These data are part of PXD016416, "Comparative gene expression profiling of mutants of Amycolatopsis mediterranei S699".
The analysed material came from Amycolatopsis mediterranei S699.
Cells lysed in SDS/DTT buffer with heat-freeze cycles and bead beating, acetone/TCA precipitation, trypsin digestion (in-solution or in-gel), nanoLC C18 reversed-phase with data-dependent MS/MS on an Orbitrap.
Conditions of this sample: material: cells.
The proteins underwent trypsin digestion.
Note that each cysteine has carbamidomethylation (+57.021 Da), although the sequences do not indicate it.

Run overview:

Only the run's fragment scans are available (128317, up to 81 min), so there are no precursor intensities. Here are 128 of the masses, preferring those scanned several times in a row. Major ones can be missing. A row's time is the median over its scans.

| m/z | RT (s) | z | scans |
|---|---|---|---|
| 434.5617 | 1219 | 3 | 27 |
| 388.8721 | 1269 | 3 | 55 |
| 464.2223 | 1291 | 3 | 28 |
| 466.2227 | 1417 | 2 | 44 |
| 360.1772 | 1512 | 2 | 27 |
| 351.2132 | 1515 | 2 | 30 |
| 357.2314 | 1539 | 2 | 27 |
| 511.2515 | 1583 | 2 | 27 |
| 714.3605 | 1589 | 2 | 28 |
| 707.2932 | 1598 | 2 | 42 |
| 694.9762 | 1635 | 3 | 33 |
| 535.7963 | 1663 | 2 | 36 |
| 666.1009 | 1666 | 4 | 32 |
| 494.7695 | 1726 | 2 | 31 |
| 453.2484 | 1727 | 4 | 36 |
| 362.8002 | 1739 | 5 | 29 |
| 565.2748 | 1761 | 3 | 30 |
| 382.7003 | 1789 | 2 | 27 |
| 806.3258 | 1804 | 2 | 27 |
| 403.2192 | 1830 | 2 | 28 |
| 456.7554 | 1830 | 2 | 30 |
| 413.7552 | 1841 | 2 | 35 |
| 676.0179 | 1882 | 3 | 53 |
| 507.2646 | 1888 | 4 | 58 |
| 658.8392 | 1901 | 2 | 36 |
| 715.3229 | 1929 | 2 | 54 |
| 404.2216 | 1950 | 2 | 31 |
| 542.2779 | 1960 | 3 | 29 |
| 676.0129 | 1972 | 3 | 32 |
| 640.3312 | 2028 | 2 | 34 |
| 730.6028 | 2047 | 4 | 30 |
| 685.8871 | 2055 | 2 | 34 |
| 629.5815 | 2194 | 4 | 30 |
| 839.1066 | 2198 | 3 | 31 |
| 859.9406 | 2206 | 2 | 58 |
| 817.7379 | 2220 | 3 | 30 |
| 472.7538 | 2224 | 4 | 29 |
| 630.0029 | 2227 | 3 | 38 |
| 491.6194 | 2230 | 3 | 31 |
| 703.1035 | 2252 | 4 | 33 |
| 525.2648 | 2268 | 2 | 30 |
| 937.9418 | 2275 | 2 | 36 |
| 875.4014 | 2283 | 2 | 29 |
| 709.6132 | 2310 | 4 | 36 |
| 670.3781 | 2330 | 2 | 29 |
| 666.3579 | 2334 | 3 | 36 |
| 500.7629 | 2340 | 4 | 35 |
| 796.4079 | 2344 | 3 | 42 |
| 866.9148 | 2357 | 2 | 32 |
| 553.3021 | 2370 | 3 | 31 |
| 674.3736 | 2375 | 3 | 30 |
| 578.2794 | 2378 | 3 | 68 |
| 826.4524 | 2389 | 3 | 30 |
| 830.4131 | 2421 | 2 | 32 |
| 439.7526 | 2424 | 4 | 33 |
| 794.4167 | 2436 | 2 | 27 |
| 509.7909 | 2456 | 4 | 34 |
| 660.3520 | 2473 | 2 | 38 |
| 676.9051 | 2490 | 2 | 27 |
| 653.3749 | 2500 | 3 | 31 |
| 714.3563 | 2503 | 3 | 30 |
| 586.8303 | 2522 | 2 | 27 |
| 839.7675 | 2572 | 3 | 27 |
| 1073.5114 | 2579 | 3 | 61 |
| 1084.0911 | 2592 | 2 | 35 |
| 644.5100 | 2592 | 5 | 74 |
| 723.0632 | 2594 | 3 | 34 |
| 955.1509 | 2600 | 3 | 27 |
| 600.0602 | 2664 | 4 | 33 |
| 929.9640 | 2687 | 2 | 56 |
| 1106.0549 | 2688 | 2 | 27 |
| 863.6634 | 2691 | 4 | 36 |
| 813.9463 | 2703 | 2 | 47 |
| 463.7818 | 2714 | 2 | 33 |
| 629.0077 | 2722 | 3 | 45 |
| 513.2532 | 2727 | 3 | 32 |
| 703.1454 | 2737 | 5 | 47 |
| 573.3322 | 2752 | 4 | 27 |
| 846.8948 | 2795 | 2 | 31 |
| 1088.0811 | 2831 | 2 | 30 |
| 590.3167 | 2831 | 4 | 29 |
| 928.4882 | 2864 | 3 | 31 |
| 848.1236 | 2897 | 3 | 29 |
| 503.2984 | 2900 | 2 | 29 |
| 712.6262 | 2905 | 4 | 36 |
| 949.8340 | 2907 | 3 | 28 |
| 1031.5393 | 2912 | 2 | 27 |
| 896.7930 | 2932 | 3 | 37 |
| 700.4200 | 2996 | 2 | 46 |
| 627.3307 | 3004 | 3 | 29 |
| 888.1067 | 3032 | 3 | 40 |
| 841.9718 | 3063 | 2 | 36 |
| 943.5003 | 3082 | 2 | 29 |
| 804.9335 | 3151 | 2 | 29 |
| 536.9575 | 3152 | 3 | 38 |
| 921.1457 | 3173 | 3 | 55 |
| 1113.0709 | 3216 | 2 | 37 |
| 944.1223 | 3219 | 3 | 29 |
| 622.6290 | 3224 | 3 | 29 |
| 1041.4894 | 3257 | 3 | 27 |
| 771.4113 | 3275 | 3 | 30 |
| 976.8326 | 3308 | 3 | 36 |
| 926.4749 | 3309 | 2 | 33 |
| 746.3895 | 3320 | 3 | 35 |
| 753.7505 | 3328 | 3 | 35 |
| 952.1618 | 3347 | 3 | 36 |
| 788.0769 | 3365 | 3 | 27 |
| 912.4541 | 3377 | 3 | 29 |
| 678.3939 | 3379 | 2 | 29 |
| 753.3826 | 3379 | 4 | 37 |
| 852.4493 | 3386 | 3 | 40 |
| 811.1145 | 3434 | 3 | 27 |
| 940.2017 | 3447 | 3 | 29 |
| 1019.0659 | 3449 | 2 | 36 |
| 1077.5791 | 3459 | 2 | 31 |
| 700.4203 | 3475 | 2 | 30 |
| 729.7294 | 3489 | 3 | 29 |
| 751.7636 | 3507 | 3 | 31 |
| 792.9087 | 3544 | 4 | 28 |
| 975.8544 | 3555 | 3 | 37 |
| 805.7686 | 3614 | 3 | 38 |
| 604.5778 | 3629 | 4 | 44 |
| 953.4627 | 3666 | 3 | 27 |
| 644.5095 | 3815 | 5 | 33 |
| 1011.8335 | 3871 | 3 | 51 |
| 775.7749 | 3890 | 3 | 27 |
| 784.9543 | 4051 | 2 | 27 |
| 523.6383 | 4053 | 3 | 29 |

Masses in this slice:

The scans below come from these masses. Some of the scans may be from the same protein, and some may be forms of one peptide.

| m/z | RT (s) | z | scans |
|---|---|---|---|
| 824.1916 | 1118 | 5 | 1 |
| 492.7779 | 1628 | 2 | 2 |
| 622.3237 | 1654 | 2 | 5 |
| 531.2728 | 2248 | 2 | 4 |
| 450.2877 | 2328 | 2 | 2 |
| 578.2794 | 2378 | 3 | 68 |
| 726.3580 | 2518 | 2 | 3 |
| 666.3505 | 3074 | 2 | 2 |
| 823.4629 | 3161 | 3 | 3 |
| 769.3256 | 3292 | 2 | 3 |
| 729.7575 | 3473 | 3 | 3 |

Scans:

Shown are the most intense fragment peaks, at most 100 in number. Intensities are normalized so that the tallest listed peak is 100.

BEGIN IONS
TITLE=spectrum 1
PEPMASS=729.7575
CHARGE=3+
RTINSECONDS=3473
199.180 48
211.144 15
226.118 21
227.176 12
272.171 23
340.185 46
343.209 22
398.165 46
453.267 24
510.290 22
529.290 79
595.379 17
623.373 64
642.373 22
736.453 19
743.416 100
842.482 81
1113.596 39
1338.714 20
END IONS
Annotated peaks: nothing assigned
Call: no reliable match

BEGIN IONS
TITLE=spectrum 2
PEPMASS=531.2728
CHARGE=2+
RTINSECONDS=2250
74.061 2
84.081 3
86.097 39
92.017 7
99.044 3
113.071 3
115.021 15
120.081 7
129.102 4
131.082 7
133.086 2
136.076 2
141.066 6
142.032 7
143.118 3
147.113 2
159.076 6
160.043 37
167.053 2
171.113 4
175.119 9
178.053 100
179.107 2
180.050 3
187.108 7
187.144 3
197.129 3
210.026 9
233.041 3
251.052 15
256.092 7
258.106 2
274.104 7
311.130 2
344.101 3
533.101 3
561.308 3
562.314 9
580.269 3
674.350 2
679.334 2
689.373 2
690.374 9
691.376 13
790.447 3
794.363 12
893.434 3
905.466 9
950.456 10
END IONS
Annotated peaks: nothing assigned
Call: none found

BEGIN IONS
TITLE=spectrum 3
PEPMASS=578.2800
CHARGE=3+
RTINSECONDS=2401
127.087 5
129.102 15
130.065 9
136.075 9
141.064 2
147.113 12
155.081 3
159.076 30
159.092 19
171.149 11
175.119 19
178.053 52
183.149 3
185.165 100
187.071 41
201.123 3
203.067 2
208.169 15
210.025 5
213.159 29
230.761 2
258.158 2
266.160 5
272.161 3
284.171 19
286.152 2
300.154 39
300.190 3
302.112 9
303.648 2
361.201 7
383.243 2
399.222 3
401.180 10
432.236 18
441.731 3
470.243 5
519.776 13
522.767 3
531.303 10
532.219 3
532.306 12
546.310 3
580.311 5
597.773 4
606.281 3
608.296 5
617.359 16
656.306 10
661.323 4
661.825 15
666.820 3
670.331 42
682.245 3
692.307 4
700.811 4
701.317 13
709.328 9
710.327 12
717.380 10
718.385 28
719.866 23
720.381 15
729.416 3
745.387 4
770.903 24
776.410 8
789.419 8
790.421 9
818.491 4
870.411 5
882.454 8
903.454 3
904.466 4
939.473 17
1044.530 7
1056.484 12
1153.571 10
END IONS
Annotated peaks: nothing assigned
Call: none found

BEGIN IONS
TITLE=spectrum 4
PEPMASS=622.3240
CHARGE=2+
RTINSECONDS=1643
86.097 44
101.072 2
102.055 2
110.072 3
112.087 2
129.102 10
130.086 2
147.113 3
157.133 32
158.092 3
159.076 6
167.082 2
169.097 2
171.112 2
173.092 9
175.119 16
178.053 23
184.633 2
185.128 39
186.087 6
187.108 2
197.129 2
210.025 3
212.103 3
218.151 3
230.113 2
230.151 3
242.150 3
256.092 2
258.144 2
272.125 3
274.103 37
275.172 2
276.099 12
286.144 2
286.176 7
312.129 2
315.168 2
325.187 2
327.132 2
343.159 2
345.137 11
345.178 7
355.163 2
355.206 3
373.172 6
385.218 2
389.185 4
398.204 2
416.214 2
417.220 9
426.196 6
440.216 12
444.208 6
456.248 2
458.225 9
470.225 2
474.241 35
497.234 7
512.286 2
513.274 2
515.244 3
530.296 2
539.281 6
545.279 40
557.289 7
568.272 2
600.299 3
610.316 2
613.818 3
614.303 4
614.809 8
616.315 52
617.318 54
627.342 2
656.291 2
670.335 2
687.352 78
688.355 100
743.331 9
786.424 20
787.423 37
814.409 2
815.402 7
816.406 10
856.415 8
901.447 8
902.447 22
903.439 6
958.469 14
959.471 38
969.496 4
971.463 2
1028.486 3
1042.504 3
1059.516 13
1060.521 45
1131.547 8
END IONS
Annotated peaks:
| m/z | ion |
|---|---|
| 86.097 | immonium L/I |
| 101.072 | immonium Q |
| 112.087 | immonium R-NH3 |
| 157.133 | a2 |
| 158.092 | y1-NH3 |
| 159.076 | internal TG |
| 171.112 | internal VA |
| 173.092 | internal AT |
| 175.119 | y1 |
| 185.128 | b2 |
| 186.087 | internal GQ |
| 212.103 | internal ATG-H2O |
| 230.113 | internal ATG |
| 242.150 | internal VAA |
| 256.092 | internal TGD-H2O |
| 272.125 | internal GDV |
| 274.103 | internal TGD |
| 286.176 | b3 |
| 325.187 | b4-H2O |
| 343.159 | internal GDVA |
| 345.137 | internal ATGD |
| 373.172 | internal TGDV |
| 417.220 | y4 |
| 440.216 | b5-H2O |
| 458.225 | b5 |
| 474.241 | y5 |
| 539.281 | b6-H2O |
| 545.279 | y6 |
| 557.289 | b6 |
| 610.316 | b7-H2O |
| 616.315 | y7 |
| 687.352 | y8 |
| 786.424 | y9 |
| 901.447 | y10 |
| 958.469 | y11 |
| 1059.516 | y12 |
Call: LATGDVAAAGGGQR
Conf.: 99%
Alternatives: none
From: LytR family transcriptional regulator (RAM_14595, A0A9R0NVJ5)

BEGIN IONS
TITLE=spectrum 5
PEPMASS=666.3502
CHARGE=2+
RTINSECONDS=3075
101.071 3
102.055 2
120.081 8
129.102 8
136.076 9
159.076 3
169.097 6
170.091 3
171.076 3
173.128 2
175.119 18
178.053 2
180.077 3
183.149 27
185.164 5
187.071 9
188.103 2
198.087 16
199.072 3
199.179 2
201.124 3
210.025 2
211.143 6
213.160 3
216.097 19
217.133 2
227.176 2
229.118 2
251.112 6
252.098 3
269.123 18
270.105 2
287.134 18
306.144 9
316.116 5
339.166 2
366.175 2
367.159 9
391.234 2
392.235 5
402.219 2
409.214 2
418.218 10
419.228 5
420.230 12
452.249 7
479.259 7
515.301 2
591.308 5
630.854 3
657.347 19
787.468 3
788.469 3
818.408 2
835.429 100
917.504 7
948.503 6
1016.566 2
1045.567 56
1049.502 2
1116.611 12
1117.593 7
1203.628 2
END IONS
Annotated peaks:
| m/z | ion |
|---|---|
| 101.071 | a1 |
| 120.081 | immonium F |
| 159.076 | internal SA |
| 169.097 | internal AP |
| 173.128 | internal SL-CO |
| 175.119 | y1 |
| 183.149 | internal PI-CO |
| 188.103 | a2 |
| 198.087 | b2-H2O |
| 199.072 | b2-NH3 |
| 201.124 | internal SL |
| 211.143 | internal PI |
| 216.097 | b2 |
| 229.118 | internal LD |
| 269.123 | b3-H2O |
| 270.105 | b3-NH3 |
| 287.134 | b3 |
| 366.175 | b4-H2O |
| 367.159 | b4-NH3 |
| 409.214 | y7-H2O^2 |
| 418.218 | y7^2 |
| 479.259 | b5-H2O |
| 591.308 | y5 |
| 657.347 | prec-H2O^2 |
| 818.408 | y7-NH3 |
| 835.429 | y7 |
| 1045.567 | y9 |
| 1116.611 | y10 |
| 1203.628 | y11 |
Call: QSAPIPFTSLDR
Conf.: 99%
Alternatives: none
From: Lipoprotein (RAM_43570, A0A9R0P6S1)

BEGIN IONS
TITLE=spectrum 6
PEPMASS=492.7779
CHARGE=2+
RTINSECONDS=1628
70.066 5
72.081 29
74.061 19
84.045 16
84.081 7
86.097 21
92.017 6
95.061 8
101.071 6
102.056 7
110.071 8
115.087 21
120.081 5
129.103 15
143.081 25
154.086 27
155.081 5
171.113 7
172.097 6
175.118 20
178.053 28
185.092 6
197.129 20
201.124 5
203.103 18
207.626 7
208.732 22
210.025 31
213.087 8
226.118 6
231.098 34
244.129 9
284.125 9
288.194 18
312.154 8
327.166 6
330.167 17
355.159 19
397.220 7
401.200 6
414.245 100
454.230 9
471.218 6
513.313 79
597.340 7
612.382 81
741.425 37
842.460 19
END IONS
Annotated peaks:
| m/z | ion |
|---|---|
| 70.066 | immonium P |
| 72.081 | immonium V |
| 74.061 | immonium T |
| 84.045 | immonium E-H2O |
| 102.056 | immonium E |
| 115.087 | a2 |
| 143.081 | b2 |
| 175.118 | y1 |
| 197.129 | internal VP |
| 203.103 | internal TE-CO |
| 213.087 | internal TE-H2O |
| 226.118 | b3-H2O |
| 231.098 | internal TE |
| 244.129 | b3 |
| 312.154 | internal TEV-H2O |
| 330.167 | internal TEV |
| 355.159 | b4-H2O |
| 397.220 | y4-NH3 |
| 401.200 | internal ATEV |
| 414.245 | y4 |
| 454.230 | b5-H2O |
| 513.313 | y5 |
| 612.382 | y6 |
| 741.425 | y7 |
Call: AATEVVPAAR
Conf.: 99%
Alternatives: none
From: Amidohydrolase-related domain-containing protein (RAM_41475, A0A9R0P5U6)

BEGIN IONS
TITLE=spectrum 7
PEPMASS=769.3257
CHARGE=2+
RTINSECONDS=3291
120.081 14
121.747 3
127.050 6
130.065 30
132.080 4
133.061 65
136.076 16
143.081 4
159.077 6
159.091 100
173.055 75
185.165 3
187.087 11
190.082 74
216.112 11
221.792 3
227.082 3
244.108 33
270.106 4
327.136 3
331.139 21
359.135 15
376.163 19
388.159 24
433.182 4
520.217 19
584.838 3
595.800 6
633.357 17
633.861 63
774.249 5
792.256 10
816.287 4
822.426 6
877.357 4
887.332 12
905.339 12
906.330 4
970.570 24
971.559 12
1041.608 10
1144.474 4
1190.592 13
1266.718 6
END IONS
Annotated peaks: nothing assigned
Call: none found

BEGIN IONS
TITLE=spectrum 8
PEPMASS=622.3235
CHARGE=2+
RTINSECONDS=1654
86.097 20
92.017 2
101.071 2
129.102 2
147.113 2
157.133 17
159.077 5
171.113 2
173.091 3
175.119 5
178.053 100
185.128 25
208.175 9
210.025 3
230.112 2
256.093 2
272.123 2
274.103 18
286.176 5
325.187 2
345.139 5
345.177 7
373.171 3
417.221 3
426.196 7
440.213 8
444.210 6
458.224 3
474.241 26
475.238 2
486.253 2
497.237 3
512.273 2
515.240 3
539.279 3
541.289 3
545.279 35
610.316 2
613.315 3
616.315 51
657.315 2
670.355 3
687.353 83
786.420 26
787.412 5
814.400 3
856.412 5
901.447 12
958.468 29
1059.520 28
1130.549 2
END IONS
The same precursor as scan 4 and at about the same time. Recurring here: scan 4's y5, y6, y7, y8, y9, y10, y11 and y12.
Annotated peaks:
| m/z | ion |
|---|---|
| 86.097 | immonium L/I |
| 101.071 | immonium Q |
| 157.133 | a2 |
| 159.077 | internal TG |
| 171.113 | internal VA |
| 173.091 | internal AT |
| 175.119 | y1 |
| 185.128 | b2 |
| 230.112 | internal ATG |
| 256.093 | internal TGD-H2O |
| 272.123 | internal GDV |
| 274.103 | internal TGD |
| 286.176 | b3 |
| 325.187 | b4-H2O |
| 345.139 | internal ATGD |
| 373.171 | internal TGDV |
| 417.221 | y4 |
| 440.213 | b5-H2O |
| 458.224 | b5 |
| 474.241 | y5 |
| 539.279 | b6-H2O |
| 545.279 | y6 |
| 610.316 | b7-H2O |
| 613.315 | prec-H2O^2 |
| 616.315 | y7 |
| 687.353 | y8 |
| 786.420 | y9 |
| 901.447 | y10 |
| 958.468 | y11 |
| 1059.520 | y12 |
| 1130.549 | y13 |
Call: LATGDVAAAGGGQR
Conf.: 99%
Alternatives: none
From: LytR family transcriptional regulator (RAM_14595, A0A9R0NVJ5)

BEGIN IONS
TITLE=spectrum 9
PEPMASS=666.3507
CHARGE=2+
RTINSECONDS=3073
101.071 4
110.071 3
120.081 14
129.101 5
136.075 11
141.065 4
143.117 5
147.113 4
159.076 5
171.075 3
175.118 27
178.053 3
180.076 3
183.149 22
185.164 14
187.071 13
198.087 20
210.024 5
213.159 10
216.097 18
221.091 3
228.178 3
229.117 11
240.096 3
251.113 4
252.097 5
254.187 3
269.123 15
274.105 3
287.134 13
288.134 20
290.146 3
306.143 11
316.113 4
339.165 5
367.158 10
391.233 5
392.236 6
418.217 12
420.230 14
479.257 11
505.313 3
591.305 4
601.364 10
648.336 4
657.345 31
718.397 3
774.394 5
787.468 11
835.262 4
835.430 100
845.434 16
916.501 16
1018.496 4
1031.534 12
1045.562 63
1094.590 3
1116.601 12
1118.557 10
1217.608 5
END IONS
Same precursor as scan 5 and at about the same time. Recurring here: scan 5's b2, b3, y1, y5, y7, y7^2, y9 and y10.
Annotated peaks:
| m/z | ion |
|---|---|
| 101.071 | a1 |
| 120.081 | immonium F |
| 141.065 | internal SA-H2O |
| 159.076 | internal SA |
| 175.118 | y1 |
| 198.087 | b2-H2O |
| 216.097 | b2 |
| 229.117 | internal LD |
| 269.123 | b3-H2O |
| 287.134 | b3 |
| 290.146 | y2 |
| 367.158 | b4-NH3 |
| 418.217 | y7^2 |
| 479.257 | b5-H2O |
| 591.305 | y5 |
| 657.345 | prec-H2O^2 |
| 835.430 | y7 |
| 1045.562 | y9 |
| 1116.601 | y10 |
Call: QSAPIPFTSLDR
Conf.: 99%
Alternatives: none
From: Lipoprotein (RAM_43570, A0A9R0P6S1)

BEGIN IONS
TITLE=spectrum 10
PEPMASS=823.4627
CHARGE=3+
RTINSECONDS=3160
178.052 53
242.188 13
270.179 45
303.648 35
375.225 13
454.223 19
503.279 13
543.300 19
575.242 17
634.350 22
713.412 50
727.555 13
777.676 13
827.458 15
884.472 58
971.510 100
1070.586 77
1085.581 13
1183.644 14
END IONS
Annotated peaks:
| m/z | ion |
|---|---|
| 242.188 | a3 |
| 270.179 | b3 |
| 375.225 | y3 |
| 503.279 | y4 |
| 543.300 | b11^2 |
| 575.242 | internal PGAYAD |
| 634.350 | b13-H2O^2 |
| 713.412 | y6 |
| 827.458 | y7 |
| 884.472 | y8 |
| 971.510 | y9 |
| 1070.586 | y10 |
| 1085.581 | b11 |
| 1183.644 | y11 |
Call: IGVLKPGAYADLSLVSGNPLQDIK
Conf.: 90%
Alternatives: none
From: Amidohydrolase-related domain-containing protein (RAM_41475, A0A9R0P5U6)

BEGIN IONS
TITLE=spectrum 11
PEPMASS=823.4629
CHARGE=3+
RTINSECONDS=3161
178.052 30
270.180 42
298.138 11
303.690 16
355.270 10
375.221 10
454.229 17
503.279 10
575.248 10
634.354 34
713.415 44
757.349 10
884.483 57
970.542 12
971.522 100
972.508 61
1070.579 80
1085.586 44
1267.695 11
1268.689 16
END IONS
Same precursor as scan 10 and at about the same time. The peaks in common include that scan's b3, b11, y3, y4, y6, y8 and y10.
Annotated peaks:
| m/z | ion |
|---|---|
| 270.180 | b3 |
| 375.221 | y3 |
| 454.229 | internal PLQD |
| 503.279 | y4 |
| 634.354 | b13-H2O^2 |
| 713.415 | y6 |
| 884.483 | y8 |
| 1070.579 | y10 |
| 1085.586 | b11 |
| 1267.695 | b13-H2O |
| 1268.689 | b13-NH3 |
Call: IGVLKPGAYADLSLVSGNPLQDIK
Conf.: 90%
Alternatives: none
From: Amidohydrolase-related domain-containing protein (RAM_41475, A0A9R0P5U6)

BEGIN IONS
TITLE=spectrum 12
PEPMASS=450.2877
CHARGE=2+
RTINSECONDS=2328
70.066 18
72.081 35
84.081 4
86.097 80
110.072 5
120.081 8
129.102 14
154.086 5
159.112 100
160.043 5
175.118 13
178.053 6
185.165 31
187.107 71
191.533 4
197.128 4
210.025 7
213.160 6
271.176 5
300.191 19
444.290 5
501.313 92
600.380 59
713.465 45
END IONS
Annotated peaks:
| m/z | ion |
|---|---|
| 72.081 | immonium V |
| 86.097 | immonium L/I |
| 159.112 | a2 |
| 175.118 | y1 |
| 185.165 | internal VL-CO |
| 187.107 | b2 |
| 213.160 | internal VL |
| 271.176 | y2-NH3 |
| 300.191 | b3 |
| 444.290 | y4 |
| 501.313 | y5 |
| 600.380 | y6 |
| 713.465 | y7 |
Call: SVLVGGVLR
Conf.: 99%
Alternatives: none
From: Amidohydrolase-related domain-containing protein (RAM_41475, A0A9R0P5U6)

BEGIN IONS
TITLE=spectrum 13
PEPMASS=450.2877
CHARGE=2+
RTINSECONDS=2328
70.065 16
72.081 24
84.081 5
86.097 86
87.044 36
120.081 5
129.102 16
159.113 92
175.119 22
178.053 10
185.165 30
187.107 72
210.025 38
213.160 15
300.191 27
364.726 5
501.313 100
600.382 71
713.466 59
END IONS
The same precursor as scan 12 and at about the same time. Shared peaks include that scan's b2, b3, y1, y5, y6 and y7.
Annotated peaks:
| m/z | ion |
|---|---|
| 72.081 | immonium V |
| 86.097 | immonium L/I |
| 159.113 | a2 |
| 175.119 | y1 |
| 185.165 | internal VL-CO |
| 187.107 | b2 |
| 213.160 | internal VL |
| 300.191 | b3 |
| 501.313 | y5 |
| 600.382 | y6 |
| 713.466 | y7 |
Call: SVLVGGVLR
Conf.: 99%
Alternatives: none
From: Amidohydrolase-related domain-containing protein (RAM_41475, A0A9R0P5U6)

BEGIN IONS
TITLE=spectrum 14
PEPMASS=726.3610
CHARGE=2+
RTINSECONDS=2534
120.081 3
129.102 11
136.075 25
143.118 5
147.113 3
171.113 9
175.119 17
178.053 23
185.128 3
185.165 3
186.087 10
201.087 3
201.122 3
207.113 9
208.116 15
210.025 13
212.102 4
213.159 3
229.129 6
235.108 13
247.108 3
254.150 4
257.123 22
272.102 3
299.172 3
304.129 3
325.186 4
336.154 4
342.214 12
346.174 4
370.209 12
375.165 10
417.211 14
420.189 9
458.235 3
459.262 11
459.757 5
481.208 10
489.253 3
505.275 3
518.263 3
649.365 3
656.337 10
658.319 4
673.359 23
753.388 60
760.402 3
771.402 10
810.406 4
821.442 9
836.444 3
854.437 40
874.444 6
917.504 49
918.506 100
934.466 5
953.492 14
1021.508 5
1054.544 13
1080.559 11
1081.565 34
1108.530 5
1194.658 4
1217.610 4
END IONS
Annotated peaks:
| m/z | ion |
|---|---|
| 136.075 | immonium Y |
| 175.119 | y1 |
| 207.113 | a2 |
| 235.108 | b2 |
| 336.154 | internal AYT |
| 458.235 | y4 |
| 481.208 | b4-H2O |
| 656.337 | y6 |
| 753.388 | y7 |
| 854.437 | y8 |
| 1054.544 | y10 |
| 1217.610 | y11 |
Call: YAYTVTPPTPADR
Conf.: 99%
Alternatives: none
From: Lipoprotein (RAM_43570, A0A9R0P6S1)
Likely interfering peptide: GGAALYPTATATTVR/2 at m/z 725.39, with b3 186.087, b4 257.123, b5 370.209, y9 917.504

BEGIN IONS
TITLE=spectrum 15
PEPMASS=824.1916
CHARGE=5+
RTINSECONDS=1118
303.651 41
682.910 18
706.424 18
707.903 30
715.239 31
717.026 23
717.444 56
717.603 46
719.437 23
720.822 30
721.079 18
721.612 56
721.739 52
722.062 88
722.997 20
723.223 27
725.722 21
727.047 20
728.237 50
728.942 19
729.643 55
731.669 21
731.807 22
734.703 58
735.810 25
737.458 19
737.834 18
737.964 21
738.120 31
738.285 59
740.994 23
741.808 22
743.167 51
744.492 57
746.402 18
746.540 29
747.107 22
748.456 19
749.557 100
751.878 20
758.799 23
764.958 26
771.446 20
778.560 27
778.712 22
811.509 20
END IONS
Annotated peaks: nothing assigned
Call: no peptide assigned

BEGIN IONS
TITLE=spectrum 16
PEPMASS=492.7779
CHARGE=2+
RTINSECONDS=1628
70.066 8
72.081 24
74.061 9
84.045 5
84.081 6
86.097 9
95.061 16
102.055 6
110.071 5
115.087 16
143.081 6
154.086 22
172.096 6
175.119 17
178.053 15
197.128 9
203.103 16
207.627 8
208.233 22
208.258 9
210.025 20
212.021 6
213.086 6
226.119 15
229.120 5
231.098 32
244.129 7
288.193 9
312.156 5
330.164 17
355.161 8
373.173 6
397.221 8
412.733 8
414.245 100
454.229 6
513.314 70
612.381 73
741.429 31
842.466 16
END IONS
Same precursor as scan 6 and at about the same time. Recurring here: that scan's b2, b3, y1, y4, y5, y6 and y7.
Annotated peaks:
| m/z | ion |
|---|---|
| 70.066 | immonium P |
| 72.081 | immonium V |
| 74.061 | immonium T |
| 84.045 | immonium E-H2O |
| 102.055 | immonium E |
| 115.087 | a2 |
| 143.081 | b2 |
| 175.119 | y1 |
| 197.128 | internal VP |
| 203.103 | internal TE-CO |
| 213.086 | internal TE-H2O |
| 226.119 | b3-H2O |
| 229.120 | internal EV |
| 231.098 | internal TE |
| 244.129 | b3 |
| 312.156 | internal TEV-H2O |
| 330.164 | internal TEV |
| 355.161 | b4-H2O |
| 373.173 | b4 |
| 397.221 | y4-NH3 |
| 412.733 | y8-H2O^2 |
| 414.245 | y4 |
| 454.229 | b5-H2O |
| 513.314 | y5 |
| 612.381 | y6 |
| 741.429 | y7 |
| 842.466 | y8 |
Call: AATEVVPAAR
Conf.: 99%
Alternatives: none
From: Amidohydrolase-related domain-containing protein (RAM_41475, A0A9R0P5U6)

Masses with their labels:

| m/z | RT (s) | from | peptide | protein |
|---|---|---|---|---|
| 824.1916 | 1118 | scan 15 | unassigned | - |
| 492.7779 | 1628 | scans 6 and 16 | AATEVVPAAR | Amidohydrolase-related domain-containing protein (A0A9R0P5U6) |
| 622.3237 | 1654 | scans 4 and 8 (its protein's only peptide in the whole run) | LATGDVAAAGGGQR | LytR family transcriptional regulator (A0A9R0NVJ5) (rests on one peptide) |
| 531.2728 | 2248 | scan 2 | unassigned | - |
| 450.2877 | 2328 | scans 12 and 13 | SVLVGGVLR | Amidohydrolase-related domain-containing protein (A0A9R0P5U6) |
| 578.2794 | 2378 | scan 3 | unassigned | - |
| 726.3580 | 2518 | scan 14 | YAYTVTPPTPADR | Lipoprotein (A0A9R0P6S1) |
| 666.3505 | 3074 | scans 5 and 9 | QSAPIPFTSLDR | Lipoprotein (A0A9R0P6S1) |
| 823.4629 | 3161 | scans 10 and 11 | IGVLKPGAYADLSLVSGNPLQDIK | Amidohydrolase-related domain-containing protein (A0A9R0P5U6) |
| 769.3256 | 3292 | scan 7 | unassigned | - |
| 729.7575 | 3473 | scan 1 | unassigned | - |

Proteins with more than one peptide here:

- Scans 5, 9 and 14: 2 peptides of Lipoprotein (RAM_43570, A0A9R0P6S1). These scans cover residues 100-124 of its 158 residues.
- Scans 6, 10, 11, 12, 13 and 16: 3 peptides of Amidohydrolase-related domain-containing protein (RAM_41475, A0A9R0P5U6). These scans cover residues 930-953, 960-968 and 985-994 of its 1015 residues.